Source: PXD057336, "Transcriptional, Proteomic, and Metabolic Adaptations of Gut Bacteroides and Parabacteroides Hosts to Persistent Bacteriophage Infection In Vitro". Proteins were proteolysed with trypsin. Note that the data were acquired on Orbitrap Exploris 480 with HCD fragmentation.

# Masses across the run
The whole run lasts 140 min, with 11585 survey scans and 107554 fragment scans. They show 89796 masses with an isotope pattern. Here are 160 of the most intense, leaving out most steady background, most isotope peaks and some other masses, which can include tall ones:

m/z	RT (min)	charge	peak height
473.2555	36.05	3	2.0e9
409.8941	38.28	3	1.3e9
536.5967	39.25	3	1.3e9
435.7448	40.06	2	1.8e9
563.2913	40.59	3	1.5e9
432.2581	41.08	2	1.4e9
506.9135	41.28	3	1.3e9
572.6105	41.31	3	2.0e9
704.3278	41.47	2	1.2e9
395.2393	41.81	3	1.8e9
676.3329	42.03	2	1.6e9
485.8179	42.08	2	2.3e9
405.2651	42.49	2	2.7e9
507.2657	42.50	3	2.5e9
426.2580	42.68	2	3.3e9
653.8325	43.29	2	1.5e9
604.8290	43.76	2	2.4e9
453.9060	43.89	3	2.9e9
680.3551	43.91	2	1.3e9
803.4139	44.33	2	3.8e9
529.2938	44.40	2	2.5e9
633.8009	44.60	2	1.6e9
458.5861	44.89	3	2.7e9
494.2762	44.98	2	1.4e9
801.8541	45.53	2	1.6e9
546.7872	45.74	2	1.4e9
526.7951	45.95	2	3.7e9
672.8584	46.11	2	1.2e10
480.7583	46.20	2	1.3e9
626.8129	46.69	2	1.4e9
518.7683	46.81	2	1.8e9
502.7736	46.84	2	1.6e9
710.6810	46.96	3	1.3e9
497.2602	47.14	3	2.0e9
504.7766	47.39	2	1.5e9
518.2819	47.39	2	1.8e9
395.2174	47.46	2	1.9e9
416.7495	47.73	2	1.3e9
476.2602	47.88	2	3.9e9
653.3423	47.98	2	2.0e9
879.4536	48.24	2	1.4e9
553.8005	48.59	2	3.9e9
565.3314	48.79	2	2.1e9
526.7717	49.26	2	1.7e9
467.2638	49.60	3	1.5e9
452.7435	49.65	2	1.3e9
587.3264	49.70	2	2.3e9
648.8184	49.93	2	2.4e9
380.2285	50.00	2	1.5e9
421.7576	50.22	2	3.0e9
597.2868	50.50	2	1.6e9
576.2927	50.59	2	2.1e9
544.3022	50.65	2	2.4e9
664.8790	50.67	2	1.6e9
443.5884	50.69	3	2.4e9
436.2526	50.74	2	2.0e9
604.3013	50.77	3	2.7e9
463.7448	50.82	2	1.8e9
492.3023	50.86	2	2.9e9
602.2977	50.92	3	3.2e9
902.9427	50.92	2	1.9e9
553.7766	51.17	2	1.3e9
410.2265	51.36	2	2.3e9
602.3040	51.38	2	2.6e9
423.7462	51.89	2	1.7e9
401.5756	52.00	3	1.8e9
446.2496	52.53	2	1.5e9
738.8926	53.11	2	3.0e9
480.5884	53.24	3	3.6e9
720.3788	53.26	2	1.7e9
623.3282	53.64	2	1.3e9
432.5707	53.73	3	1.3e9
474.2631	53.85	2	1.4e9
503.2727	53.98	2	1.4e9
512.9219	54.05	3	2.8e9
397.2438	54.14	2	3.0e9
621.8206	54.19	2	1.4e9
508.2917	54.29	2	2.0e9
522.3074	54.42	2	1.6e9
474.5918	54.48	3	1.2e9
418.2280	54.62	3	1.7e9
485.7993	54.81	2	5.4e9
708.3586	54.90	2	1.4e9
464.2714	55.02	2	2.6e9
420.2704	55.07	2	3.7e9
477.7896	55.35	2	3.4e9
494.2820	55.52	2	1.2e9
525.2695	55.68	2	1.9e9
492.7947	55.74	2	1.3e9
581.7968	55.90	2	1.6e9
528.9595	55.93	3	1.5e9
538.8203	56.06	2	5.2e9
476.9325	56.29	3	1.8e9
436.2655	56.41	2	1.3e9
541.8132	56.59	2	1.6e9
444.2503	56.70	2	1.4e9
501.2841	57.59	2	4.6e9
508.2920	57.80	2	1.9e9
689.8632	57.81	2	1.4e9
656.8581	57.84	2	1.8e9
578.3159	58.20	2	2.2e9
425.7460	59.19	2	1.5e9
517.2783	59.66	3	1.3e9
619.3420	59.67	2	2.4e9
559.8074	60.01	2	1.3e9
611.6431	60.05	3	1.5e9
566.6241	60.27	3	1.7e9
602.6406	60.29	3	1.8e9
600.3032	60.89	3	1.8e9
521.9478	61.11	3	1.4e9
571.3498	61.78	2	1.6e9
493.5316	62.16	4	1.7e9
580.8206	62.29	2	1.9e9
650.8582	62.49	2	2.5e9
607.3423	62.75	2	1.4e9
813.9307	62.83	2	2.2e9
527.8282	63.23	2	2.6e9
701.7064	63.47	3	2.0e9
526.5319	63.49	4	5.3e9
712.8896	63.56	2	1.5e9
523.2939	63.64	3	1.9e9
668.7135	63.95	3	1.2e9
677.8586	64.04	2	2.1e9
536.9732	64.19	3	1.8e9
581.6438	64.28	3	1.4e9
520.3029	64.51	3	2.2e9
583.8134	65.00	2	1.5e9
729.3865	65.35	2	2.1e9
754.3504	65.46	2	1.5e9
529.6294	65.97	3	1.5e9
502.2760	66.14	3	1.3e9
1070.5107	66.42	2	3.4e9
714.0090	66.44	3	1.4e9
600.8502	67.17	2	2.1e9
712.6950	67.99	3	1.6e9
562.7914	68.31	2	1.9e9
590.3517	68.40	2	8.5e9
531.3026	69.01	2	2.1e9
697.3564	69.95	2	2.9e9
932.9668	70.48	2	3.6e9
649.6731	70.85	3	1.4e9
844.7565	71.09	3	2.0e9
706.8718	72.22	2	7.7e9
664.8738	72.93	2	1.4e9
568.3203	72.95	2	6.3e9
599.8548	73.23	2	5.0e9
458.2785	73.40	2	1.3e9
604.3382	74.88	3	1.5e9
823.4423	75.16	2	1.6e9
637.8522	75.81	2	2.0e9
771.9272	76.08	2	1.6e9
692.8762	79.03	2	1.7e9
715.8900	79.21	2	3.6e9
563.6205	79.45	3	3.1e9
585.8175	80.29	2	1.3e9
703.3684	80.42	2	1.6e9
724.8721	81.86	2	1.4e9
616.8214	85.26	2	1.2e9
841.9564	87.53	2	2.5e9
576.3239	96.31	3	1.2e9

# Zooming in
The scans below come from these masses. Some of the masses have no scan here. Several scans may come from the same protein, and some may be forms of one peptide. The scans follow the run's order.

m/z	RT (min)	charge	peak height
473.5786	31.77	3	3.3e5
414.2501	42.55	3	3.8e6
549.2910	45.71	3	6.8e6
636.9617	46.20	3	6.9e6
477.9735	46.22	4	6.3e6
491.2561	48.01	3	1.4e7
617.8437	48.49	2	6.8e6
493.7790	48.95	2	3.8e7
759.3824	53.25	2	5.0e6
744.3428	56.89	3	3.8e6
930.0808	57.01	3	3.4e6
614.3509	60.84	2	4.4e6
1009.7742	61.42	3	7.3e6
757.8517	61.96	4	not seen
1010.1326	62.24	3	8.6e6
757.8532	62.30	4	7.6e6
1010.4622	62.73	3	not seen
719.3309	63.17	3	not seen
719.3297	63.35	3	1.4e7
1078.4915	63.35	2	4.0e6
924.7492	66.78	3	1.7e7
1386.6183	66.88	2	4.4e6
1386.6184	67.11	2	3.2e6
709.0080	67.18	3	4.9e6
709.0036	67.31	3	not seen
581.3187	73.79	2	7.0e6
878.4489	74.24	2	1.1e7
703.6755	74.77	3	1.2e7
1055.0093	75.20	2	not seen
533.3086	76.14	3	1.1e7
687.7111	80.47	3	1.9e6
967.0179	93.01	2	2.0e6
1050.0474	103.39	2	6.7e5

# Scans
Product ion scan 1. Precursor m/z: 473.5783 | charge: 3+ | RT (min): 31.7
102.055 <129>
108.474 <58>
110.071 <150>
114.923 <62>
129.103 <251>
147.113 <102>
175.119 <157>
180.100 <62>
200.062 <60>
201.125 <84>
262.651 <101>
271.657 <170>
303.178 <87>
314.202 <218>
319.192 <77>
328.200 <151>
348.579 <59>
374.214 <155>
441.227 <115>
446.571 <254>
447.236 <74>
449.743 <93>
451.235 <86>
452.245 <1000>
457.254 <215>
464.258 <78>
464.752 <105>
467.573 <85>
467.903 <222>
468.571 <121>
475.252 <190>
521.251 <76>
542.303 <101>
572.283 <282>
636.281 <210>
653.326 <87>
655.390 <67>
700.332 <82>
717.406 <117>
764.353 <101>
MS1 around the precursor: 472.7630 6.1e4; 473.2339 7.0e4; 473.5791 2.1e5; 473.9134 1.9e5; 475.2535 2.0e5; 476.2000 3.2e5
Peaks accounted for:
ion	m/z
Imm-E	102.055
y1	175.119
b4-H2O++	262.651
b4++	271.657
y2	303.178
b5-H2O++	319.192
b5++	328.200
y3	374.214
b7-NH3++	441.227
b7++	449.743
parent-CH4SO+++	452.245
y4-CH4SO	457.254
parent-H2O+++	467.573
parent-NH3+++	467.903
y4	521.251
b4	542.303
y5-CH4SO	572.283
y5	636.281
b5	655.390
Interpretation: RQKELQDM(ox)AQR (99%)
From: OmpH family outer membrane protein (DWX27_18275, A0AAQ0RRN4, Bacteroides intestinalis)

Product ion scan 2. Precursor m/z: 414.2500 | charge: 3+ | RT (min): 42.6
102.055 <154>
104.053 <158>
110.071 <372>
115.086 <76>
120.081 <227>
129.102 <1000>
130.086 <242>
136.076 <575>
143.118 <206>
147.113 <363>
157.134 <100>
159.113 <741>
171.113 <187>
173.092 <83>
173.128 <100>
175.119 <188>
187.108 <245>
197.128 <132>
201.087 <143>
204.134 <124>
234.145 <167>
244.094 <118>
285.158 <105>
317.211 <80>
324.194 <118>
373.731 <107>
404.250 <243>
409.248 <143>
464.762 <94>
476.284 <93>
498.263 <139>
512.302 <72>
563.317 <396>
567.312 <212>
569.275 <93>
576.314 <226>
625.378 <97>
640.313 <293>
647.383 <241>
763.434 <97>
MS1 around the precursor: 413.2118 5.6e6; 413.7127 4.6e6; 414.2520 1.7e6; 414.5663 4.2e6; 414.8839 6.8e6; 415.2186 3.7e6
Peaks accounted for:
ion	m/z
Imm-H	110.071
y1	175.119
y4	476.284
y5	563.317
y7	763.434
Interpretation: KVLHSISSLTR (90%)
From: Long-chain fatty acid--CoA ligase (DWX27_10305, A0A412P9D3, Bacteroides intestinalis)

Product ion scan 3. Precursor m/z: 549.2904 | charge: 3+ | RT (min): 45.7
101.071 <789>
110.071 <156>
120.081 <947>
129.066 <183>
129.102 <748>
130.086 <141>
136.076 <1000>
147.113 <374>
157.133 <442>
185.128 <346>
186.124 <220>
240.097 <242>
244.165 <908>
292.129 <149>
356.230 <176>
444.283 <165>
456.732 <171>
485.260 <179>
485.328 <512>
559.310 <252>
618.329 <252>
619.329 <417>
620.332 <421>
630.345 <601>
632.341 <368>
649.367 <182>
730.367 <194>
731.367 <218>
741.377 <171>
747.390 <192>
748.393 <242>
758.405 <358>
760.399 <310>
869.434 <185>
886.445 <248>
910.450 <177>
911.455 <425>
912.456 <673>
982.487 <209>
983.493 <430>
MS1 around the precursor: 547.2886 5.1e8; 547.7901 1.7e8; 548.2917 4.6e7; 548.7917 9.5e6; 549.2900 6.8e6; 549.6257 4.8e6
Peaks accounted for:
ion	m/z
Imm-Q	101.071
Imm-F	120.081
y1-H2O	129.102
y1-NH3	130.086
y1	147.113
y2	244.165
b3	356.230
y4	444.283
y5	559.310
y6	630.345
b5	632.341
y7-NH3	741.377
y7	758.405
b6	760.399
y8-NH3	869.434
Interpretation: KVQEFQQQADSLPK (99%)
From: OmpH family outer membrane protein (DWX27_18275, A0AAQ0RRN4, Bacteroides intestinalis)

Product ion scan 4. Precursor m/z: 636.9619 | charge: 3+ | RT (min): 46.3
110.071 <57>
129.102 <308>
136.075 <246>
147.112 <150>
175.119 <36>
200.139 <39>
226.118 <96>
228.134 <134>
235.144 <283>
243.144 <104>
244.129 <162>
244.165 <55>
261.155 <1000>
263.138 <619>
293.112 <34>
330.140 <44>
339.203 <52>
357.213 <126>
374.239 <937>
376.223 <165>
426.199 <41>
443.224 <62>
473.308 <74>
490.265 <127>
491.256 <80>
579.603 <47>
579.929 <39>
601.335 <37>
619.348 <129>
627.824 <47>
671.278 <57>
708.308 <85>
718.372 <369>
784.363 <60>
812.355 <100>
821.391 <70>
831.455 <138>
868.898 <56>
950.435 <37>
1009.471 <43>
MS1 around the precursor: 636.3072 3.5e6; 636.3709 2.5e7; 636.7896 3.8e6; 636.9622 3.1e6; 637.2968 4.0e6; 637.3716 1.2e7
Peaks accounted for:
ion	m/z
Imm-H	110.071
Imm-Y	136.075
y1	175.119
y15+++	579.603
y5	671.278
y6	784.363
y14++	812.355
y15++	868.898
Interpretation: ATLGGEKSDEHLYDSMR (90%)
From: Long-chain fatty acid--CoA ligase (DWX27_10305, A0A412P9D3, Bacteroides intestinalis)

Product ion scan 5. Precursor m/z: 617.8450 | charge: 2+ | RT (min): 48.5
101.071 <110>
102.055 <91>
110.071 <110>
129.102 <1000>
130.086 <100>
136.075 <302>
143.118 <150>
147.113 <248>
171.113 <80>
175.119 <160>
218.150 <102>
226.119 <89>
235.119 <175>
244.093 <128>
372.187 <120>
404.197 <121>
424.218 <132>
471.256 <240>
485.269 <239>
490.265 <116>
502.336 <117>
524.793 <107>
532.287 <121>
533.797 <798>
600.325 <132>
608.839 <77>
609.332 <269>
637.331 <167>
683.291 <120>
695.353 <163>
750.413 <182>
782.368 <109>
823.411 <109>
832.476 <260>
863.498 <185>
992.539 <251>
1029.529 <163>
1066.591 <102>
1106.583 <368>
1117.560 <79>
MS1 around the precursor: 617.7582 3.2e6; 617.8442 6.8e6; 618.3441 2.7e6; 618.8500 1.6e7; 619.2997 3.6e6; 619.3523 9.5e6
Peaks accounted for:
ion	m/z
Imm-E	102.055
y1-H2O	129.102
y1-NH3	130.086
Imm-Y	136.075
y1	147.113
b2-NH3	226.119
b3	372.187
y4	424.218
b4	485.269
parent-H2O++	608.839
parent-NH3++	609.332
y6	637.331
y7	750.413
y8	863.498
y9	992.539
y10	1106.583
Interpretation: KNELINVGGYK (99%)
From: Long-chain fatty acid--CoA ligase (DWX27_10305, A0A412P9D3, Bacteroides intestinalis)

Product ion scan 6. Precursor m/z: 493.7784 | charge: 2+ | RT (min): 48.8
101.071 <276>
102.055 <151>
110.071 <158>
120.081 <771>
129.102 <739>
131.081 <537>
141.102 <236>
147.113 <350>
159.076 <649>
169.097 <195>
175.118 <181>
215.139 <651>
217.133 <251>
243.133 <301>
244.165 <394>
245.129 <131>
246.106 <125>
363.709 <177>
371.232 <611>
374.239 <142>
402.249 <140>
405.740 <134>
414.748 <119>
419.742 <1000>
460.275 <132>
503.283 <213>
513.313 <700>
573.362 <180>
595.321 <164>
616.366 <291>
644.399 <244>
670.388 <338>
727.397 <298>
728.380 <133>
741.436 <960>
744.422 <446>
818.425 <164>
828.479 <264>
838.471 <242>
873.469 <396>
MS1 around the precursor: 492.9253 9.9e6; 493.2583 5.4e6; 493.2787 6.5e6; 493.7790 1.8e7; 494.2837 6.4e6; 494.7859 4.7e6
Peaks accounted for:
ion	m/z
Imm-E	102.055
y1-H2O	129.102
a2	131.081
y1	147.113
b2	159.076
b3	246.106
y7++	371.232
y8-H2O++	405.740
y8++	414.748
y4	460.275
y5	573.362
y6	644.399
y8	828.479
Interpretation: SASPALAIEK (95%)
From: Tetratricopeptide repeat protein (DWX27_10645, A0AAQ0LMQ7, Bacteroides intestinalis)
Apparently also in the isolation window: LEQIENLK, charge 2, m/z 493.78; its peaks: b2 243.133, y3 374.239, y4 503.283, y5 616.366, y6 744.422, y7 873.469

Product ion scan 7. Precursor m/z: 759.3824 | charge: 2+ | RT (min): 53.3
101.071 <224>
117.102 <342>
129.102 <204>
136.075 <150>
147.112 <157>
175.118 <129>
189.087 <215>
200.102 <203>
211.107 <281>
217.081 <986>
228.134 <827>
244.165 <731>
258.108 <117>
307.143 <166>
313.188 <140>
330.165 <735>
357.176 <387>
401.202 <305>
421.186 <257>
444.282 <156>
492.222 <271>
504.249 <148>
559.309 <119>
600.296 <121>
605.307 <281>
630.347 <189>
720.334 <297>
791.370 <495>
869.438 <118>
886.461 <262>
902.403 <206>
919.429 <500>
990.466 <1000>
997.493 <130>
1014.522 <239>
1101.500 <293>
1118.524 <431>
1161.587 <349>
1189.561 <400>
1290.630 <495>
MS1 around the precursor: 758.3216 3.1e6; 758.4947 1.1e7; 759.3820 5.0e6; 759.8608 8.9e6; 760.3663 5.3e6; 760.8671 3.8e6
Relative to scan 3, this peptide measures about 128.10 Da lighter. Recurring here: that scan's y1, y2, y4, y5 and y6. Shifted by that mass: scan 3's b3 to 228.134 (b2 here), b5 to 504.249 (b4 here).
Peaks accounted for:
ion	m/z
Imm-Q	101.071
y1-H2O	129.102
y1	147.112
b2-NH3	211.107
b2	228.134
y2	244.165
b3	357.176
y4	444.282
b4	504.249
y5	559.309
y6	630.347
y8-NH3	869.438
y8	886.461
y9-NH3	997.493
y9	1014.522
y10	1161.587
y11	1290.630
Interpretation: VQEFQQQADSLPK (99%)
From: OmpH family outer membrane protein (DWX27_18275, A0AAQ0RRN4, Bacteroides intestinalis)
Apparently also in the isolation window: SELAQAQADLANC(cam)K, charge 2, m/z 759.86; its peaks: b2 217.081, y2 307.143, b3 330.165, b4 401.202, y3 421.186, y4 492.222, b6 600.296, y5 605.307, y6 720.334, y7 791.370, y8 919.429, y9 990.466, y10 1118.524, y11 1189.561

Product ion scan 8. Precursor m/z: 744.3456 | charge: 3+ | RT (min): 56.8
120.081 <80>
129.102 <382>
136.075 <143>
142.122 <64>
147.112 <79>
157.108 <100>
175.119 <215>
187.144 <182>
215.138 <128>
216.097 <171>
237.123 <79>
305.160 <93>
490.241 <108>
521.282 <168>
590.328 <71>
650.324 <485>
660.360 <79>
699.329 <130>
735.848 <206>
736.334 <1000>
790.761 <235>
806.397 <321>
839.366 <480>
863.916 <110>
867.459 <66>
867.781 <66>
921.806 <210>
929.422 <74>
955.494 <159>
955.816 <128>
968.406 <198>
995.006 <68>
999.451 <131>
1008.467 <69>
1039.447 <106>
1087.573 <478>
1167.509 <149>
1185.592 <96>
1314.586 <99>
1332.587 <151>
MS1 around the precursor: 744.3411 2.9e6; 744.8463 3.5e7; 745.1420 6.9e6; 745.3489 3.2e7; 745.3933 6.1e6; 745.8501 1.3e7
Peaks accounted for:
ion	m/z
y1-H2O	129.102
Imm-Y	136.075
y1	147.112
b2	216.097
y5	699.329
y14++	806.397
y15++	863.916
y16++	929.422
y18-H2O++	999.451
y18++	1008.467
Interpretation: TNSAMDPETTDGLAKPYYEK (90%)
From: Tetratricopeptide repeat protein (DWX27_10645, A0AAQ0LMQ7, Bacteroides intestinalis)
Apparently also in the isolation window: RFGESFDEAQFR, charge 2, m/z 744.85; its peaks: y1 175.119, b4 490.241, y4 521.282, y5 650.324, b7 839.366, b8 968.406, b9 1039.447, b10 1167.509, y11 1332.587

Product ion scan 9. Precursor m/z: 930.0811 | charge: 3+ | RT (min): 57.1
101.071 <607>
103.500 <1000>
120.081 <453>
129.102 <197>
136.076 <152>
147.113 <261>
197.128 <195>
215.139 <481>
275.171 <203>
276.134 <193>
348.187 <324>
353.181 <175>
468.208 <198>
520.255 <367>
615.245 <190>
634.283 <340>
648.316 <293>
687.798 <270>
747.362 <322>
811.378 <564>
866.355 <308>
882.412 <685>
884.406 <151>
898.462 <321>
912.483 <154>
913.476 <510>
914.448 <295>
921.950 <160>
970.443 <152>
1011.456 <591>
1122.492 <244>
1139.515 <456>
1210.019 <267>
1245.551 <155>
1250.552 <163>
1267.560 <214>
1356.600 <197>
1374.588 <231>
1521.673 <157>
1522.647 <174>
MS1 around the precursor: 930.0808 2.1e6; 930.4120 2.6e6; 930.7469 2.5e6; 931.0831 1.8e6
Peaks accounted for:
ion	m/z
Imm-Q	101.071
Imm-F	120.081
y1-H2O	129.102
Imm-Y	136.076
y1	147.113
a2	215.139
y2	275.171
FQ internal	276.134
b3-H2O	353.181
b4-H2O	468.208
y4	520.255
b5-H2O	615.245
y10++	634.283
y5	648.316
b11++	687.798
y6	811.378
y7	882.412
b8-H2O	970.443
y8	1011.456
y9-NH3	1122.492
y9	1139.515
b10	1245.551
y10-NH3	1250.552
y10	1267.560
b11-H2O	1356.600
b11	1374.588
b12	1521.673
Interpretation: ELQDM(ox)AQRQEEFQQEAYQNMQK (99%)
From: OmpH family outer membrane protein (DWX27_18275, A0AAQ0RRN4, Bacteroides intestinalis)

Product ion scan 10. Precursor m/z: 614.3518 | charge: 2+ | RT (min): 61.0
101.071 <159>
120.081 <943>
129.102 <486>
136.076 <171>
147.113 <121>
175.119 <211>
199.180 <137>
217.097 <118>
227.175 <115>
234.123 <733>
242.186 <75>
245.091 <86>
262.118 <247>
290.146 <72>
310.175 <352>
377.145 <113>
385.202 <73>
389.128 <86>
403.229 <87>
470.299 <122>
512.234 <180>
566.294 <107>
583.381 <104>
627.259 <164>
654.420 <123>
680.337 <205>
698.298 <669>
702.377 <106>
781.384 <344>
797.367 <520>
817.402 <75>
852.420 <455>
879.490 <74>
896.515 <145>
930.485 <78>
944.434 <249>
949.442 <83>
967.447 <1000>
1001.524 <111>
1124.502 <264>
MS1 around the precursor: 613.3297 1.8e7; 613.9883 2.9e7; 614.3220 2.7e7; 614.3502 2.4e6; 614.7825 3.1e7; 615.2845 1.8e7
Peaks accounted for:
ion	m/z
y1-H2O	129.102
y1	147.113
a2	199.180
b2	227.175
y7	702.377
y8	817.402
y9	930.485
y10	1001.524
Interpretation: ILAIDPTNATAK (90%)
From: Tetratricopeptide repeat protein (DWX27_10645, A0AAQ0LMQ7, Bacteroides intestinalis)
Apparently also in the isolation window: NFDATNYIDR, charge 2, m/z 614.78; its peaks: y1 175.119, b2 262.118, y2 290.146, b3 377.145, y3 403.229, y4 566.294, y5 680.337, y6 781.384, y7 852.420, y8 967.447

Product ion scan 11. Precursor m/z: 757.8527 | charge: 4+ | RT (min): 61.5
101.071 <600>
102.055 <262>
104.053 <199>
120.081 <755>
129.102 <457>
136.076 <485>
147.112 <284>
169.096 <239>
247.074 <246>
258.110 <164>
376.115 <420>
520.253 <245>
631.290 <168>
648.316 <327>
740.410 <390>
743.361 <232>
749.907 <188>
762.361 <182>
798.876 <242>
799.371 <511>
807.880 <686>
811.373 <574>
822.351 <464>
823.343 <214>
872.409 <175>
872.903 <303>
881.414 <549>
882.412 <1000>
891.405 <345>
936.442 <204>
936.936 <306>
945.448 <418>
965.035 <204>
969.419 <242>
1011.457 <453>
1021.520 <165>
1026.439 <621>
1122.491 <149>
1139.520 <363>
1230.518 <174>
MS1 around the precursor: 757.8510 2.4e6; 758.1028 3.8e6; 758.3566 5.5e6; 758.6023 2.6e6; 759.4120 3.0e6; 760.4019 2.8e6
Compared with scan 9, the neutral mass is about 240.16 Da heavier. Recurring here: scan 9's y1, y4, y5, y6, y7, y8 and y9. Shifted by that mass, divided by the ion's charge: that scan's b11++ to 807.880 (b13++ here).
Peaks accounted for:
ion	m/z
a1	101.071
Imm-E	102.055
Imm-M	104.053
b2-H2O++	120.081
y1-H2O	129.102
Imm-Y	136.076
y1	147.112
DM internal	247.074
QE internal	258.110
y4	520.253
y5-NH3	631.290
y5	648.316
b12++	743.361
b13-H2O++	798.876
b13-NH3++	799.371
b13++	807.880
y6	811.373
b14-H2O++	872.409
b14-NH3++	872.903
b14++	881.414
y7	882.412
b15-H2O++	936.442
b15-NH3++	936.936
b15++	945.448
y8	1011.457
y9-NH3	1122.491
y9	1139.520
Interpretation: QKELQDMAQRQEEFQQEAYQNMQK (90%)
From: OmpH family outer membrane protein (DWX27_18275, A0AAQ0RRN4, Bacteroides intestinalis)

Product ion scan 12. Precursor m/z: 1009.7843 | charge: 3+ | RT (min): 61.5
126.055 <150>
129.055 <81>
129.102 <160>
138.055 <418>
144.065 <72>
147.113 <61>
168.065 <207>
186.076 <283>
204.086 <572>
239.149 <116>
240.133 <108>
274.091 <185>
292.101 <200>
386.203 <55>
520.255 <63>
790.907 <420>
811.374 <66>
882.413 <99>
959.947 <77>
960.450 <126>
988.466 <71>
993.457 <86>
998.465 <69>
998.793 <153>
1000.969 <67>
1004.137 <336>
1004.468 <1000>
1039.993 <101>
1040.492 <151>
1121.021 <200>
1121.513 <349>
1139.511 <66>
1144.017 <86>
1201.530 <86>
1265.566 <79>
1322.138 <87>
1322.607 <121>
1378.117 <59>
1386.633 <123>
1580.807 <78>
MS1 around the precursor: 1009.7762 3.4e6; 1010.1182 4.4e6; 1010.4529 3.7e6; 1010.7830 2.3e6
Against scan 11, this peptide measures about 1.05 Da lighter. Recurring here: scan 11's y1, y4, y6, y7 and y9.
Peaks accounted for:
ion	m/z
y1-H2O	129.102
y1	147.113
b2	240.133
y4	520.255
y6	811.374
y7	882.413
y9	1139.511
Interpretation: (pyro)-QKELQDM(ox)AQRQEEFQQEAYQNMQK (90%)
From: OmpH family outer membrane protein (DWX27_18275, A0AAQ0RRN4, Bacteroides intestinalis)

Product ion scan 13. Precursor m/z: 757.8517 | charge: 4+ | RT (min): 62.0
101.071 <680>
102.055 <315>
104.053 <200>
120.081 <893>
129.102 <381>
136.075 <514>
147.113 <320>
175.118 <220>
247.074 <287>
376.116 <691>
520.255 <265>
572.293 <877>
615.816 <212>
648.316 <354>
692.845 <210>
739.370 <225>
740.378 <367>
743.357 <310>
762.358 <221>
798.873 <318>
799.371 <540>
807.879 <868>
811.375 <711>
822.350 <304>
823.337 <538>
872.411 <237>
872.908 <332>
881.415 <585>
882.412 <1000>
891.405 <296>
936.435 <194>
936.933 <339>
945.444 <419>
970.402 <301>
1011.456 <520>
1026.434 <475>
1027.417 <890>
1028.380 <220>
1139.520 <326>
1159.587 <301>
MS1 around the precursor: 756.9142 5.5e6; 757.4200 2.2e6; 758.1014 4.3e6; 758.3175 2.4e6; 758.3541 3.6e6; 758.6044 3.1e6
Same precursor as scan 11 and at about the same time. The peaks in common include scan 11's b15++, y1, y4, y5, y6, y7, y8 and y9.
Peaks accounted for:
ion	m/z
a1	101.071
Imm-E	102.055
Imm-M	104.053
b2-H2O++	120.081
y1-H2O	129.102
Imm-Y	136.075
y1	147.113
DM internal	247.074
y4	520.255
y5	648.316
b12++	743.357
b13-H2O++	798.873
b13-NH3++	799.371
b13++	807.879
y6	811.375
b14-H2O++	872.411
b14-NH3++	872.908
b14++	881.415
y7	882.412
b15-H2O++	936.435
b15-NH3++	936.933
b15++	945.444
y8	1011.456
y9	1139.520
Interpretation: QKELQDMAQRQEEFQQEAYQNMQK (90%)
From: OmpH family outer membrane protein (DWX27_18275, A0AAQ0RRN4, Bacteroides intestinalis)

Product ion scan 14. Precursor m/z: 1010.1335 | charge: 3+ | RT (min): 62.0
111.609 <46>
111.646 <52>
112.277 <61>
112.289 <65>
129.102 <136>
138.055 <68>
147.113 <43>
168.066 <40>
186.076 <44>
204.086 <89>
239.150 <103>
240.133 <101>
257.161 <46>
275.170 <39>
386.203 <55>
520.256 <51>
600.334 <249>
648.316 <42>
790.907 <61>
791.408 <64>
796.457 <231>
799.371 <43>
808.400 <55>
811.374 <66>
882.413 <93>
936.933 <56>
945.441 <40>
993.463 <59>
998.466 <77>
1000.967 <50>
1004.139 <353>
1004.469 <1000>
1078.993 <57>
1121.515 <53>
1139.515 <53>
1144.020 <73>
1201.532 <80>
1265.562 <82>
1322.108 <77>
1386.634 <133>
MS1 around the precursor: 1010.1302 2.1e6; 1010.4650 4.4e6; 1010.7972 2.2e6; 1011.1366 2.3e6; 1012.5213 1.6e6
The same neutral mass as scan 13, at another charge and at about the same time. The peaks in common include that scan's b15++, y1, y4, y5, y6, y7 and y9.
Peaks accounted for:
ion	m/z
y1-H2O	129.102
y1	147.113
b2-H2O	239.150
b2-NH3	240.133
b2	257.161
y2	275.170
b3	386.203
y4	520.256
y5	648.316
b13-NH3++	799.371
y6	811.374
y7	882.413
b15-NH3++	936.933
b15++	945.441
y8-H2O	993.463
b16-NH3++	1000.967
parent-H2O+++	1004.139
parent-NH3+++	1004.469
y9-H2O	1121.515
y9	1139.515
y18++	1144.020
y19++	1201.532
y20++	1265.562
y21++	1322.108
y22++	1386.634
Interpretation: QKELQDMAQRQEEFQQEAYQNMQK (99%)
From: OmpH family outer membrane protein (DWX27_18275, A0AAQ0RRN4, Bacteroides intestinalis)

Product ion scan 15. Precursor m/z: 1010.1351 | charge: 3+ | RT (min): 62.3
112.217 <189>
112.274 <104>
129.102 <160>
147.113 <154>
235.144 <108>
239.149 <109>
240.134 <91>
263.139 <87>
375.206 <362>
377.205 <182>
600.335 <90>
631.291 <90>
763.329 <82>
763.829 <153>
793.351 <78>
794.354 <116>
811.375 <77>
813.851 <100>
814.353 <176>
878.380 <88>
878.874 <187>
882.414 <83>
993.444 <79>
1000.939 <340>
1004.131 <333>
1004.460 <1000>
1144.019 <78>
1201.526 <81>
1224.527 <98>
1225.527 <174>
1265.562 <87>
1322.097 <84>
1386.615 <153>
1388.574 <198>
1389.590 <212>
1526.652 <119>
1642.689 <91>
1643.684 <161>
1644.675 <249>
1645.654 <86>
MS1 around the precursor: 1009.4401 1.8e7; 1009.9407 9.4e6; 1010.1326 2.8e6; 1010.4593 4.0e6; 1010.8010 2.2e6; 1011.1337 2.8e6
Same neutral mass as scan 11, in a different charge state. Shared peaks include that scan's y1, y6 and y7.
Peaks accounted for:
ion	m/z
y1-H2O	129.102
y1	147.113
b2-H2O	239.149
b2-NH3	240.134
y5-NH3	631.291
y12-NH3++	763.829
y6-NH3	794.354
y6	811.375
y7	882.414
y8-H2O	993.444
parent-H2O+++	1004.131
parent-NH3+++	1004.460
y18++	1144.019
y19++	1201.526
y20++	1265.562
y21++	1322.097
y22++	1386.615
y12-NH3	1526.652
Interpretation: QKELQDMAQRQEEFQQEAYQNMQK (90%)
From: OmpH family outer membrane protein (DWX27_18275, A0AAQ0RRN4, Bacteroides intestinalis)

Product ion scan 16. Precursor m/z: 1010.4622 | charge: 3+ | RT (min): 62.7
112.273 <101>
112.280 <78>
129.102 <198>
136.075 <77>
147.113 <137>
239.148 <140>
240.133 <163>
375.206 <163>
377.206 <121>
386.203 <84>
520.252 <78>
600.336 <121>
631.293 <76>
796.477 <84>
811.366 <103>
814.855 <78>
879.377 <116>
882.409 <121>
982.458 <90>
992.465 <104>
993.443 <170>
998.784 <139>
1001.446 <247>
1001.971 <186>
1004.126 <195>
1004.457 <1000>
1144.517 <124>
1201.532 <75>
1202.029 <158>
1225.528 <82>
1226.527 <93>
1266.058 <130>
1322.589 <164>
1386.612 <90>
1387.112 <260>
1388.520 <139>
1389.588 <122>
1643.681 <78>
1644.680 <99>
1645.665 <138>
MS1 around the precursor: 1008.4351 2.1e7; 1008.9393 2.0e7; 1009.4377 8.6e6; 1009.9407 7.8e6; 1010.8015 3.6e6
Peaks accounted for:
ion	m/z
y1-H2O	129.102
Imm-Y	136.075
y1	147.113
b2-H2O	239.148
b2-NH3	240.133
b3	386.203
y4	520.252
y5-NH3	631.293
y6	811.366
y7	882.409
y8-H2O	993.443
b16-NH3++	1001.446
parent-H2O+++	1004.457
y18++	1144.517
y19++	1202.029
y20++	1266.058
y21++	1322.589
y22++	1387.112
Interpretation: QKELQDMAQRQEEFQ(deam)QEAYQNMQK (20%); alternatively QKELQDMAQ(deam)RQEEFQQEAYQNMQK (20%); alternatively QKELQDMAQRQ(deam)EEFQQEAYQNMQK (20%); alternatively QKELQDMAQRQEEFQQ(deam)EAYQNMQK (15%); alternatively none of these (25%)
From: OmpH family outer membrane protein (DWX27_18275, A0AAQ0RRN4, Bacteroides intestinalis), if the peptide is right

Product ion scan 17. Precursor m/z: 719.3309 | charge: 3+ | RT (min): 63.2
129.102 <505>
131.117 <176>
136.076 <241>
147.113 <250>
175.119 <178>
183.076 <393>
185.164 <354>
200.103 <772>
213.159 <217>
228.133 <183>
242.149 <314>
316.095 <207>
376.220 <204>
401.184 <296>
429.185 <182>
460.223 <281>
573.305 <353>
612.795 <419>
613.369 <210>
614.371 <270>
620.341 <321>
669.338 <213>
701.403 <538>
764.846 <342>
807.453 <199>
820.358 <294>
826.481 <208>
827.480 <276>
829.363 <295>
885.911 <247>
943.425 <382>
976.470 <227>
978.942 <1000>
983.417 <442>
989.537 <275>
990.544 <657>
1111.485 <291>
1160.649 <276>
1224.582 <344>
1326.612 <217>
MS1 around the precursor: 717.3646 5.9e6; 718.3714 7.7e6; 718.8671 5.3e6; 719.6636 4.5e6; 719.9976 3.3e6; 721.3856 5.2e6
Peaks accounted for:
ion	m/z
Imm-Y	136.076
y1	175.119
b2-NH3	183.076
b2	200.103
y12++	764.846
y6	820.358
y13++	829.363
y14++	885.911
y15++	943.425
y16++	978.942
y7	983.417
y8	1111.485
y10	1326.612
Interpretation: AQADLEAMSKQYQEEMQR (99%)
From: OmpH family outer membrane protein (DWX27_18275, A0AAQ0RRN4, Bacteroides intestinalis)

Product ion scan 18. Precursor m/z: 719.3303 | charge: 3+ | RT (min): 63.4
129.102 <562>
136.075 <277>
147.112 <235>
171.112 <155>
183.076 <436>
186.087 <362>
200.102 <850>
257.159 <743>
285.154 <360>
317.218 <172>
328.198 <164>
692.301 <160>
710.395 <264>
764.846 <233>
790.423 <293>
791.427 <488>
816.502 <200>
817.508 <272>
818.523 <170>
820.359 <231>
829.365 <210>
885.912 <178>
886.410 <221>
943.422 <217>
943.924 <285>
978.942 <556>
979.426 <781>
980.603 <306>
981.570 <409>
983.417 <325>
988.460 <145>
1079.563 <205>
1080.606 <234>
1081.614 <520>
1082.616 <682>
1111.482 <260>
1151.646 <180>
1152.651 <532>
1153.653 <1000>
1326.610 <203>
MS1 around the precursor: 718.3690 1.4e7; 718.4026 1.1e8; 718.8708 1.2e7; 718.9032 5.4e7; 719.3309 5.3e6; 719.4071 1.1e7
The same precursor as scan 17 and at about the same time. The peaks in common include scan 17's y7, y8, y10, y12++, y13++, y14++, y15++ and y16++.
Peaks accounted for:
ion	m/z
Imm-Y	136.075
b2-NH3	183.076
b2	200.102
y5	692.301
y12++	764.846
y6	820.359
y13++	829.365
y14++	885.912
y14++ 13C	886.410
y15++	943.422
y15++ 13C	943.924
y16++	978.942
y7	983.417
y8	1111.482
y10	1326.610
Interpretation: AQADLEAMSKQYQEEMQR (99%)
From: OmpH family outer membrane protein (DWX27_18275, A0AAQ0RRN4, Bacteroides intestinalis)

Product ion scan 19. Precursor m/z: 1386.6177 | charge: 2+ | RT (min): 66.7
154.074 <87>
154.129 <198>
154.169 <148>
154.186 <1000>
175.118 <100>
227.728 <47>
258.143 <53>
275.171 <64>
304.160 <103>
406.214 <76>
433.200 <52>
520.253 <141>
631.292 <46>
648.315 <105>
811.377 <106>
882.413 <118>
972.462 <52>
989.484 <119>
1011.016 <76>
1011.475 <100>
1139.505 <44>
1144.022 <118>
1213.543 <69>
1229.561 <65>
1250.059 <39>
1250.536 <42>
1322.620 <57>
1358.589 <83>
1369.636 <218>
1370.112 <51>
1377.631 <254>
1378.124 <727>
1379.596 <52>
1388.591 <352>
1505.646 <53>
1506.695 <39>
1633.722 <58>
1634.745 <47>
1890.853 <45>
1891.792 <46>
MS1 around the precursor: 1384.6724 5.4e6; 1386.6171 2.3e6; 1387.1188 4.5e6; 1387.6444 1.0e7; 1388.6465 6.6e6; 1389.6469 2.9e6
Against scan 9, this peptide measures about 16.00 Da lighter. Shared peaks include scan 9's y2, y4, y5, y6, y7, y8 and y9. Shifted by that mass: scan 9's b10 to 1229.561, b11 to 1358.589, b12 to 1505.646.
Peaks accounted for:
ion	m/z
y2-NH3	258.143
y2	275.171
y3	406.214
y4	520.253
y5-NH3	631.292
y5	648.315
y6	811.377
y7	882.413
b8	972.462
y8	1011.475
y9	1139.505
y18++	1144.022
b10	1229.561
y10-NH3	1250.536
b11	1358.589
parent-H2O++	1377.631
parent-NH3++	1378.124
b12	1505.646
b13	1633.722
b15	1890.853
Interpretation: ELQDMAQRQEEFQQEAYQNMQK (99%)
From: OmpH family outer membrane protein (DWX27_18275, A0AAQ0RRN4, Bacteroides intestinalis)

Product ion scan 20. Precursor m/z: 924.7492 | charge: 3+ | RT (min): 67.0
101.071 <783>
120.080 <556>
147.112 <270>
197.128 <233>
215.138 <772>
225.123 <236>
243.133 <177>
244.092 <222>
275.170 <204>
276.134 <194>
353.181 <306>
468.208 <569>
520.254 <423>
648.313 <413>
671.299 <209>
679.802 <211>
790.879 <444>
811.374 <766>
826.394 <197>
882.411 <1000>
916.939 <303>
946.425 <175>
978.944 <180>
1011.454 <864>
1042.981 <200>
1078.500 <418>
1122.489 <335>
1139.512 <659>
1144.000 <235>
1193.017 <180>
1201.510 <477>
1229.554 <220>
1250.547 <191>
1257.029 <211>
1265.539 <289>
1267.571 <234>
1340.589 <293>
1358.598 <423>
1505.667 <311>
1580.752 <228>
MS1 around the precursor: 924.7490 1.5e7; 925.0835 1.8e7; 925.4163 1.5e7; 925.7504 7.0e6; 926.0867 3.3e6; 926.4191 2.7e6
Same neutral mass as scan 19, at another charge and at about the same time. Shared peaks include that scan's b12, y2, y4, y5, y6, y7, y8 and y9.
Peaks accounted for:
ion	m/z
Imm-Q	101.071
Imm-F	120.080
y1	147.112
a2	215.138
b2-H2O	225.123
b2	243.133
QD internal	244.092
y2	275.170
FQ internal	276.134
b3-H2O	353.181
b4-H2O	468.208
y4	520.254
y5	648.313
b11++	679.802
y6	811.374
y7	882.411
y15++	978.944
y8	1011.454
y16++	1042.981
y17++	1078.500
y9-NH3	1122.489
y9	1139.512
y19-NH3++	1193.017
b10	1229.554
y10-NH3	1250.547
y10	1267.571
b11-H2O	1340.589
b11	1358.598
b12	1505.667
Interpretation: ELQDMAQRQEEFQQEAYQNMQK (99%)
From: OmpH family outer membrane protein (DWX27_18275, A0AAQ0RRN4, Bacteroides intestinalis)

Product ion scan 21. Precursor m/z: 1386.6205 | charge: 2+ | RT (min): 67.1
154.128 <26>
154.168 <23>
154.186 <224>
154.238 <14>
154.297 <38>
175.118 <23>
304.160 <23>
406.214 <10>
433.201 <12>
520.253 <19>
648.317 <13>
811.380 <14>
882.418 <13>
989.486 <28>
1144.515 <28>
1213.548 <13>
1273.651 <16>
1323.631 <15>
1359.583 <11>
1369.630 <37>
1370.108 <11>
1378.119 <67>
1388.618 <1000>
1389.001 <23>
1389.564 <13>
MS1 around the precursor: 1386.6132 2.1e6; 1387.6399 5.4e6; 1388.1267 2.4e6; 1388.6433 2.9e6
The same neutral mass as scan 20, at another charge and at about the same time. Shared peaks include scan 20's y4, y5, y6 and y7.
Peaks accounted for:
ion	m/z
y3	406.214
y4	520.253
y5	648.317
y6	811.380
y7	882.418
parent-NH3++	1378.119
Interpretation: ELQDMAQRQEEFQQEAYQNMQK (60%); alternatively none of these (40%)
From: OmpH family outer membrane protein (DWX27_18275, A0AAQ0RRN4, Bacteroides intestinalis), if the peptide is right

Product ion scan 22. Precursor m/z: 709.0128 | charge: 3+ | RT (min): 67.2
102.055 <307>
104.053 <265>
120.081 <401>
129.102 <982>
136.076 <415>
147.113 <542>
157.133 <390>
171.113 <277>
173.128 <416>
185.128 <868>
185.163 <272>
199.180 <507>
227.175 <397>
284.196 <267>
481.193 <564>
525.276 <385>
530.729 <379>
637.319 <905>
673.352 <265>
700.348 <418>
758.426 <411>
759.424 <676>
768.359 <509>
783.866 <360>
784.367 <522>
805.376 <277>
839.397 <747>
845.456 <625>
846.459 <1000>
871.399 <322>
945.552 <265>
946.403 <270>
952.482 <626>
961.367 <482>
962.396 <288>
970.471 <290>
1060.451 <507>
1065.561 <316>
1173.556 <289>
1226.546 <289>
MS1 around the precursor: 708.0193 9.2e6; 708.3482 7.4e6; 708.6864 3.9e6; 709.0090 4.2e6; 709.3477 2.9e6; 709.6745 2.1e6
Peaks accounted for:
ion	m/z
Imm-E	102.055
Imm-M	104.053
Imm-F	120.081
y1-H2O	129.102
Imm-Y	136.076
y1	147.113
IA-CO internal	157.133
IA internal	185.128
II-CO internal	199.180
II internal	227.175
b8++	481.193
b9++	530.729
y5	637.319
y6	768.359
b14-H2O++	784.367
y7	839.397
y8	952.482
b9	1060.451
y9	1065.561
Interpretation: FAHM(ox)NSQEVIIAMPEYTK (90%)
From: OmpH family outer membrane protein (DWX27_18275, A0AAQ0RRN4, Bacteroides intestinalis)

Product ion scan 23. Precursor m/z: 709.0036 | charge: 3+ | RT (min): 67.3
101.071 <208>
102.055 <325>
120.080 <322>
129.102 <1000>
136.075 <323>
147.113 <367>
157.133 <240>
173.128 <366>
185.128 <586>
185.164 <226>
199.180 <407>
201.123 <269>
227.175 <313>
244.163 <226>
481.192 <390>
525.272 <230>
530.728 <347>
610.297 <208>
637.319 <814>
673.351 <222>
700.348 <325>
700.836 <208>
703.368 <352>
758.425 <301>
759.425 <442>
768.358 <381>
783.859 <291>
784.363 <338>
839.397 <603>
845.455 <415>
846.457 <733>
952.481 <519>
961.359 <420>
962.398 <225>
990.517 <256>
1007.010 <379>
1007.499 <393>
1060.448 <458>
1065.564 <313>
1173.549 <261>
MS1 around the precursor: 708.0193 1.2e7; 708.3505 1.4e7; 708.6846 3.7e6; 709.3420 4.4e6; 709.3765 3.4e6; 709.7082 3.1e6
Same precursor as scan 22 and at about the same time. The peaks in common include scan 22's b9, b9++, y1, y5, y6, y7, y8 and y9.
Peaks accounted for:
ion	m/z
Imm-Q	101.071
Imm-E	102.055
Imm-F	120.080
y1-H2O	129.102
Imm-Y	136.075
y1	147.113
b8++	481.192
b9++	530.728
y5	637.319
y6	768.358
y7	839.397
y8	952.481
b9	1060.448
y9	1065.564
Interpretation: FAHM(ox)NSQEVIIAMPEYTK (90%)
From: OmpH family outer membrane protein (DWX27_18275, A0AAQ0RRN4, Bacteroides intestinalis)

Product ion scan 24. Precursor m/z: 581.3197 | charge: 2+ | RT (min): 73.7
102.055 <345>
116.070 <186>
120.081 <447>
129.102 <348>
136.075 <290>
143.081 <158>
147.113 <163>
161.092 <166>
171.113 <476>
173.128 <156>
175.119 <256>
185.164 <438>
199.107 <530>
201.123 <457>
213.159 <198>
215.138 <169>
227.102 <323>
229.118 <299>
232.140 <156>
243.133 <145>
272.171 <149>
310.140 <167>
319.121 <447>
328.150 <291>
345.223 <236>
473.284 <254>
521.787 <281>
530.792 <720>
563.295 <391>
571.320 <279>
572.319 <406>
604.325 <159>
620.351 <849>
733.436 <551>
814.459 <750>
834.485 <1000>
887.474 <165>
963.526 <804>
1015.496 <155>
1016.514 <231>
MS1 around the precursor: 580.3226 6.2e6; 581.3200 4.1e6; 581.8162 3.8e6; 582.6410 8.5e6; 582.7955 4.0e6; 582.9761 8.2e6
Peaks accounted for:
ion	m/z
Imm-E	102.055
Imm-F	120.081
a2	171.113
y1	175.119
b2	199.107
TL internal	215.138
PE internal	227.102
y2	232.140
b3-H2O	310.140
b3	328.150
y3	345.223
y4	473.284
y9-H2O++	521.787
y9++	530.792
y5	620.351
y6	733.436
y7	834.485
y8	963.526
Interpretation: TPETLFQLGR (90%)
From: Tetratricopeptide repeat protein (DWX27_10645, A0AAQ0LMQ7, Bacteroides intestinalis)

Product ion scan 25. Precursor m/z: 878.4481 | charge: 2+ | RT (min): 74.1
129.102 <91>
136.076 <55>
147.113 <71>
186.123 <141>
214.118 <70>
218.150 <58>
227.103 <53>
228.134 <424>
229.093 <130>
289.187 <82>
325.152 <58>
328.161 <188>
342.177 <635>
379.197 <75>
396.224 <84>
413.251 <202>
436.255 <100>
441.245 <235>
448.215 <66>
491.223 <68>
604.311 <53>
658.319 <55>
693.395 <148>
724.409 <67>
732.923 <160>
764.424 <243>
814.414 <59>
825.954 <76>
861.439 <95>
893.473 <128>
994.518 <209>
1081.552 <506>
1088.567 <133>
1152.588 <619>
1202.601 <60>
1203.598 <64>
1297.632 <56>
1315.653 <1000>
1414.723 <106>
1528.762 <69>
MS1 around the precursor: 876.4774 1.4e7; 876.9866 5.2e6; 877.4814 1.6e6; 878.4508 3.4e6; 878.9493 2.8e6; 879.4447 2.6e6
Peaks accounted for:
ion	m/z
y1-H2O	129.102
Imm-Y	136.076
y1	147.113
NV-CO internal	186.123
NV internal	214.118
y2	218.150
b2	228.134
NN internal	229.093
y3	289.187
b3-NH3	325.152
NNV internal	328.161
b3	342.177
a4	413.251
y4	436.255
b4	441.245
NNVY internal	491.223
b5	604.311
y7	693.395
y8	764.424
y9	893.473
y10	994.518
y11	1081.552
y12	1152.588
y13-H2O	1297.632
y13	1315.653
y14	1414.723
y15	1528.762
Interpretation: INNVYASTEAGSLFAAK (98%)
From: Long-chain fatty acid--CoA ligase (DWX27_10305, A0A412P9D3, Bacteroides intestinalis)

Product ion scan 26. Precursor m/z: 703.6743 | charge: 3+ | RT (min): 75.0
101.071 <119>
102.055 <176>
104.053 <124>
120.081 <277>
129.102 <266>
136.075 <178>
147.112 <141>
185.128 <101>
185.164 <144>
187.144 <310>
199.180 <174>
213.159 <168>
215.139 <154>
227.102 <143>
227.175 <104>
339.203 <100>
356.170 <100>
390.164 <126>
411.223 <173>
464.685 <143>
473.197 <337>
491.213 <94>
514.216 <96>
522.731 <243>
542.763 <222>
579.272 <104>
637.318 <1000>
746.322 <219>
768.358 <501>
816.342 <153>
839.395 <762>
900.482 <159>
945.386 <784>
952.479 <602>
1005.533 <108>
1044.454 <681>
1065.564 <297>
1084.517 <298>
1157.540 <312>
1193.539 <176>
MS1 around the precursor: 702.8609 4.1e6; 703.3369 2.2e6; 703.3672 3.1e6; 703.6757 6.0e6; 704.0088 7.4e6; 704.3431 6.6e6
Against scan 23, this peptide measures about 15.99 Da lighter. Recurring here: scan 23's y1, y5, y6, y7, y8 and y9. Moved by the same mass, divided by the ion's charge: that scan's b8++ to 473.197, b9 to 1044.454, b9++ to 522.731.
Peaks accounted for:
ion	m/z
Imm-Q	101.071
Imm-E	102.055
Imm-M	104.053
Imm-F	120.081
y1-H2O	129.102
Imm-Y	136.075
y1	147.112
IA internal	185.128
VI-CO internal	185.164
II-CO internal	199.180
VI internal	213.159
PE internal	227.102
II internal	227.175
b3	356.170
PEY internal	390.164
y3	411.223
b8-NH3++	464.685
b8++	473.197
PEYT internal	491.213
b9-NH3++	514.216
b9++	522.731
b10++	579.272
y5	637.318
y6	768.358
b7	816.342
y7	839.395
b8	945.386
y8	952.479
b9	1044.454
y9	1065.564
b10	1157.540
Interpretation: FAHMNSQEVIIAMPEYTK (99%)
From: OmpH family outer membrane protein (DWX27_18275, A0AAQ0RRN4, Bacteroides intestinalis)

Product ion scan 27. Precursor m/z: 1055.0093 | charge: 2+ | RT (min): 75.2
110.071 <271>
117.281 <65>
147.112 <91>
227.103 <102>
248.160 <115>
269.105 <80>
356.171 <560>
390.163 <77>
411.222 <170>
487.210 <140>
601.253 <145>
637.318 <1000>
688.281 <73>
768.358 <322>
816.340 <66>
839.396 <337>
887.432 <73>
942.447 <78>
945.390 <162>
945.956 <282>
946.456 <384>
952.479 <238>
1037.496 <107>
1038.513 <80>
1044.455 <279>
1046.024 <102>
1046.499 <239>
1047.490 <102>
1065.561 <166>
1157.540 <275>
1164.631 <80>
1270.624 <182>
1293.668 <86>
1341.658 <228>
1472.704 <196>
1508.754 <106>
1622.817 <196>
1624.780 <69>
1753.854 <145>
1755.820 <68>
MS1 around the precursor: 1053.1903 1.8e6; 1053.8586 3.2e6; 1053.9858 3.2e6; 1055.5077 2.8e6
The same neutral mass as scan 26, at another charge and at about the same time. The peaks in common include that scan's b10, y1, y3, y5, y6, y7, y8 and y9.
Peaks accounted for:
ion	m/z
Imm-H	110.071
y1	147.112
PE internal	227.103
y2	248.160
HM internal	269.105
b3	356.171
PEY internal	390.163
y3	411.222
b4	487.210
b5	601.253
y5	637.318
b6	688.281
y6	768.358
b7	816.340
y7	839.396
b8	945.390
y16++	945.956
y16++ 13C	946.456
y8	952.479
b9	1044.455
parent-NH3++	1046.499
y9	1065.561
b10	1157.540
y10	1164.631
b11	1270.624
y11	1293.668
b12	1341.658
b13	1472.704
y13	1508.754
y14	1622.817
y15	1753.854
Interpretation: FAHMNSQEVIIAMPEYTK (99%)
From: OmpH family outer membrane protein (DWX27_18275, A0AAQ0RRN4, Bacteroides intestinalis)

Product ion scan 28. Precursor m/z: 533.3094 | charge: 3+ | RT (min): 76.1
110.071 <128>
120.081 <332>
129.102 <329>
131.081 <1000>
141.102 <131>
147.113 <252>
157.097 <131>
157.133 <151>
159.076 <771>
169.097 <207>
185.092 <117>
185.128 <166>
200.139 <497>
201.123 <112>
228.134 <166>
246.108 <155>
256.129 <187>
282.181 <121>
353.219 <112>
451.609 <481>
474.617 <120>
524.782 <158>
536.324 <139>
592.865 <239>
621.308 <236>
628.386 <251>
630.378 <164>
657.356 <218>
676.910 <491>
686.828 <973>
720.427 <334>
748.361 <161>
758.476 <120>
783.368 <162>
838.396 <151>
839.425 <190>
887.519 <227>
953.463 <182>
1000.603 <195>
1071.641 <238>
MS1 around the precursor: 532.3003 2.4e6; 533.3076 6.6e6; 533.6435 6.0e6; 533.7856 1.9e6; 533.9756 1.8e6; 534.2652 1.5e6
Compared with scan 6, this peptide measures about 611.36 Da heavier. Shared peaks include that scan's b2, b3 and y1. Moved by the same mass, divided by the ion's charge: that scan's y4 to 1071.641 (y9 here), y7++ to 676.910 (y12++ here), y8++ to 720.427 (y13++ here).
Peaks accounted for:
ion	m/z
y1-H2O	129.102
a2	131.081
PA-CO internal	141.102
y1	147.113
SP-CO internal	157.097
AL-CO internal	157.133
b2	159.076
PA internal	169.097
SP internal	185.092
AL internal	185.128
b3	246.108
ASP internal	256.129
PAL internal	282.181
PALA internal	353.219
y12+++	451.609
y9++	536.324
y10++	592.865
y11++	628.386
y5	630.378
y12++	676.910
y13++	720.427
y6	758.476
y7	887.519
y8	1000.603
y9	1071.641
Interpretation: SASPALAIEKLEQLK (99%)
From: Tetratricopeptide repeat protein (DWX27_10645, A0AAQ0LMQ7, Bacteroides intestinalis)

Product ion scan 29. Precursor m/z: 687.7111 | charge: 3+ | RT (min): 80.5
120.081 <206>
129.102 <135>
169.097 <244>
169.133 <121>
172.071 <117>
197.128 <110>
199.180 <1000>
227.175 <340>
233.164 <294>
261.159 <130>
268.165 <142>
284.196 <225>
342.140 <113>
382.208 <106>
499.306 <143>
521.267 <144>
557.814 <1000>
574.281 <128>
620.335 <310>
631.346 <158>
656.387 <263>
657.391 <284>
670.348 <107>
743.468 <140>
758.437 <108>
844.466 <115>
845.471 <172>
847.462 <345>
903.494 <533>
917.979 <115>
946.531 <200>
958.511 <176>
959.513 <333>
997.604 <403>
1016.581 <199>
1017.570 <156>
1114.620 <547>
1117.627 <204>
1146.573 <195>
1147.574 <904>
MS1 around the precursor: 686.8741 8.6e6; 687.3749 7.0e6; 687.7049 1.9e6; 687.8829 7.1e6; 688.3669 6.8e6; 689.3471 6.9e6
Peaks accounted for:
ion	m/z
Imm-F	120.081
y1-H2O	129.102
a2	199.180
b2	227.175
y9++	499.306
y17++	917.979
y9	997.604
Interpretation: IINTSSFSDVPEVINAVKK (60%); alternatively none of these (40%)
From: Long-chain fatty acid--CoA ligase (DWX27_10305, A0A412P9D3, Bacteroides intestinalis), if the peptide is right
Apparently also in the isolation window: IFPAVNIVASSTR, charge 2, m/z 687.89; its peaks: b2 261.159, y5 521.267, y6 620.335, y8 847.462, y9 946.531, y10 1017.570, y11 1114.620

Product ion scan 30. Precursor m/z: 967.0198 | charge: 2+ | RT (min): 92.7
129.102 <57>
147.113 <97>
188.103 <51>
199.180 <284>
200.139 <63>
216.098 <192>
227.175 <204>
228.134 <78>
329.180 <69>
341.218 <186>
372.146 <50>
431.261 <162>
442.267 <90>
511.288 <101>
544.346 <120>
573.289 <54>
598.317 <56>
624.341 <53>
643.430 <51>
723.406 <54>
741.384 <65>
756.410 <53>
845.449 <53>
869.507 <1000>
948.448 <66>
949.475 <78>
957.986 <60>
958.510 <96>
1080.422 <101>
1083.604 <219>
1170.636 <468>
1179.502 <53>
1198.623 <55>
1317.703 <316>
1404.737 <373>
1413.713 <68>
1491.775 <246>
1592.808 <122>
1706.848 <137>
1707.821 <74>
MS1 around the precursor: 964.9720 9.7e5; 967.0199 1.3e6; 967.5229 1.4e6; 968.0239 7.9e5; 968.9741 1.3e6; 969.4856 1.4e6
Peaks accounted for:
ion	m/z
y1-H2O	129.102
y1	147.113
NT-CO internal	188.103
a2	199.180
IN-CO internal	200.139
NT internal	216.098
b2	227.175
IN internal	228.134
INT internal	329.180
b3	341.218
y4	431.261
b4	442.267
b5-H2O	511.288
y5	544.346
b6-H2O	598.317
y8	869.507
parent-NH3++	958.510
y10	1083.604
y11	1170.636
y12	1317.703
y13	1404.737
y14	1491.775
y15	1592.808
y16	1706.848
Interpretation: IINTSSFSDVPEVINAVK (99%)
From: Long-chain fatty acid--CoA ligase (DWX27_10305, A0A412P9D3, Bacteroides intestinalis)

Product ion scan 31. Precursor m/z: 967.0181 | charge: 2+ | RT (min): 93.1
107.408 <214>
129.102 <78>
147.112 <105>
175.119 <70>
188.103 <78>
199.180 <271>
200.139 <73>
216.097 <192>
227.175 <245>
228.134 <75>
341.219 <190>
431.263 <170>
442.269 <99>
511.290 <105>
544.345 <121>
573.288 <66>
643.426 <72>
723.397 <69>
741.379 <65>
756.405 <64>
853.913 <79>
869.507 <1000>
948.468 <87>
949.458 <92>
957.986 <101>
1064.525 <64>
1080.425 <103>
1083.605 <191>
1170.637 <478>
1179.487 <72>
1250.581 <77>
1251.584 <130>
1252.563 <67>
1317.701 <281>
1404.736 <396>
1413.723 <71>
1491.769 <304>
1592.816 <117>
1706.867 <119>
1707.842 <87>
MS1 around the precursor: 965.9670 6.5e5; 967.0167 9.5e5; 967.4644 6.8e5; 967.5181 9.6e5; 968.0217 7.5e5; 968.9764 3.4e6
Same precursor as scan 30 and at about the same time. The peaks in common include scan 30's y8, y10, y11, y12, y13, y14, y15 and y16.
Peaks accounted for:
ion	m/z
y1-H2O	129.102
y1	147.112
NT-CO internal	188.103
a2	199.180
IN-CO internal	200.139
NT internal	216.097
b2	227.175
IN internal	228.134
b3	341.219
y4	431.263
b4	442.269
b5-H2O	511.290
y5	544.345
y8	869.507
b10	1064.525
y10	1083.605
y11	1170.637
y12	1317.701
y13	1404.736
y14	1491.769
y15	1592.816
y16	1706.867
Interpretation: IINTSSFSDVPEVINAVK (99%)
From: Long-chain fatty acid--CoA ligase (DWX27_10305, A0A412P9D3, Bacteroides intestinalis)

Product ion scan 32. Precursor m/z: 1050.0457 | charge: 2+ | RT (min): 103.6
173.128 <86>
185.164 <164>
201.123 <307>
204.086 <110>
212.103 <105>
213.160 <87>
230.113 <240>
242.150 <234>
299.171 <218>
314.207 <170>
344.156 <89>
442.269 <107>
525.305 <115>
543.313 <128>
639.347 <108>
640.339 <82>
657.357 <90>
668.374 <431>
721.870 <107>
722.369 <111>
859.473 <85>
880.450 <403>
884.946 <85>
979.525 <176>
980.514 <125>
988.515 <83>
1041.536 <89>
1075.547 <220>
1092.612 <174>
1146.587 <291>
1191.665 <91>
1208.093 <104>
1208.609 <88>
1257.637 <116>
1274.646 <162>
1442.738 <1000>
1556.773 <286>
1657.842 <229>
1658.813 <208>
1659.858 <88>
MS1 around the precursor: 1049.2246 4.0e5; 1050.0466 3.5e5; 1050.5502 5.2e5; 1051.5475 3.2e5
Peaks accounted for:
ion	m/z
a2	173.128
b2	201.123
NP internal	212.103
QT internal	230.113
IQ internal	242.150
b3	314.207
QTN internal	344.156
b4	442.269
b5-H2O	525.305
b5	543.313
b6-H2O	639.347
b6	657.357
y13++	721.870
y13++ 13C	722.369
y7	859.473
y8	988.515
parent-NH3++	1041.536
y9	1075.547
y10	1146.587
y11	1274.646
y13	1442.738
y14	1556.773
y15	1657.842
Interpretation: SLIQTNPAQASEEVEELLK (99%)
From: Tetratricopeptide repeat protein (DWX27_10645, A0AAQ0LMQ7, Bacteroides intestinalis)

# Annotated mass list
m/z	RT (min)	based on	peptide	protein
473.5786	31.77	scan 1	RQKELQDM(ox)AQR	OmpH family outer membrane protein (A0AAQ0RRN4)
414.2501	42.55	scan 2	KVLHSISSLTR	Long-chain fatty acid--CoA ligase (A0A412P9D3)
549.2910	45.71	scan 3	KVQEFQQQADSLPK	OmpH family outer membrane protein (A0AAQ0RRN4)
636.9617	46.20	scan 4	ATLGGEKSDEHLYDSMR	Long-chain fatty acid--CoA ligase (A0A412P9D3)
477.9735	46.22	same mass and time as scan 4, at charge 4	ATLGGEKSDEHLYDSMR	Long-chain fatty acid--CoA ligase (A0A412P9D3)
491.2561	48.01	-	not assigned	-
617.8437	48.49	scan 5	KNELINVGGYK	Long-chain fatty acid--CoA ligase (A0A412P9D3)
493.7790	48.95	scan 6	SASPALAIEK	Tetratricopeptide repeat protein (A0AAQ0LMQ7)
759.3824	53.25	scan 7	VQEFQQQADSLPK	OmpH family outer membrane protein (A0AAQ0RRN4)
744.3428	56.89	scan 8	TNSAMDPETTDGLAKPYYEK	Tetratricopeptide repeat protein (A0AAQ0LMQ7)
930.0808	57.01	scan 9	ELQDM(ox)AQRQEEFQQEAYQNMQK	OmpH family outer membrane protein (A0AAQ0RRN4)
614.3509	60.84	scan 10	ILAIDPTNATAK	Tetratricopeptide repeat protein (A0AAQ0LMQ7)
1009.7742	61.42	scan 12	(pyro)-QKELQDM(ox)AQRQEEFQQEAYQNMQK	OmpH family outer membrane protein (A0AAQ0RRN4)
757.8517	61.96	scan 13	QKELQDMAQRQEEFQQEAYQNMQK	OmpH family outer membrane protein (A0AAQ0RRN4)
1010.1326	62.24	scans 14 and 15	QKELQDMAQRQEEFQQEAYQNMQK	OmpH family outer membrane protein (A0AAQ0RRN4)
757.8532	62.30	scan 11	QKELQDMAQRQEEFQQEAYQNMQK	OmpH family outer membrane protein (A0AAQ0RRN4)
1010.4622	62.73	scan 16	QKELQDMAQRQEEFQ(deam)QEAYQNMQK (only a guess)	OmpH family outer membrane protein (A0AAQ0RRN4), if the peptide is right
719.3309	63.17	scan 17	AQADLEAMSKQYQEEMQR	OmpH family outer membrane protein (A0AAQ0RRN4)
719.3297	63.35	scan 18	AQADLEAMSKQYQEEMQR	OmpH family outer membrane protein (A0AAQ0RRN4)
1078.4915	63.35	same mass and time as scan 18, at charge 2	AQADLEAMSKQYQEEMQR	OmpH family outer membrane protein (A0AAQ0RRN4)
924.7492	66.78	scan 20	ELQDMAQRQEEFQQEAYQNMQK	OmpH family outer membrane protein (A0AAQ0RRN4)
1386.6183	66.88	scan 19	ELQDMAQRQEEFQQEAYQNMQK	OmpH family outer membrane protein (A0AAQ0RRN4)
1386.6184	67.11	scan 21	ELQDMAQRQEEFQQEAYQNMQK (uncertain)	OmpH family outer membrane protein (A0AAQ0RRN4), if the peptide is right
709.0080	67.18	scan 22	FAHM(ox)NSQEVIIAMPEYTK	OmpH family outer membrane protein (A0AAQ0RRN4)
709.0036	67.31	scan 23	FAHM(ox)NSQEVIIAMPEYTK	OmpH family outer membrane protein (A0AAQ0RRN4)
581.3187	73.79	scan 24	TPETLFQLGR	Tetratricopeptide repeat protein (A0AAQ0LMQ7)
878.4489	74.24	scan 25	INNVYASTEAGSLFAAK	Long-chain fatty acid--CoA ligase (A0A412P9D3)
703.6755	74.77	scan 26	FAHMNSQEVIIAMPEYTK	OmpH family outer membrane protein (A0AAQ0RRN4)
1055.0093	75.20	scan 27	FAHMNSQEVIIAMPEYTK	OmpH family outer membrane protein (A0AAQ0RRN4)
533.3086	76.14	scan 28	SASPALAIEKLEQLK	Tetratricopeptide repeat protein (A0AAQ0LMQ7)
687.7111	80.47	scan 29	IINTSSFSDVPEVINAVKK (uncertain)	Long-chain fatty acid--CoA ligase (A0A412P9D3), if the peptide is right
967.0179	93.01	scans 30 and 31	IINTSSFSDVPEVINAVK	Long-chain fatty acid--CoA ligase (A0A412P9D3)
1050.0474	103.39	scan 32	SLIQTNPAQASEEVEELLK	Tetratricopeptide repeat protein (A0AAQ0LMQ7)

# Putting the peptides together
- Scans 1, 3, 7, 9, 11, 12, 13, 14, 15, 17, 18, 19, 20, 22, 23, 26 and 27: 7 peptides of OmpH family outer membrane protein (DWX27_18275, A0AAQ0RRN4, Bacteroides intestinalis). These scans cover residues 23-58, 66-79 and 85-109 of its 167 residues. Scans 16 and 21 may belong here too.
- Scans 2, 4, 5, 25, 30 and 31: 5 peptides of Long-chain fatty acid--CoA ligase (DWX27_10305, A0A412P9D3, Bacteroides intestinalis). These scans cover residues 78-95, 114-124, 208-224, 232-248 and 311-321 of its 405 residues. Scan 29 may belong here too.
- Scans 6, 8, 10, 24, 28 and 32: 6 peptides of Tetratricopeptide repeat protein (DWX27_10645, A0AAQ0LMQ7, Bacteroides intestinalis). These scans cover residues 40-58, 145-159, 341-350, 400-419 and 463-474 of its 481 residues.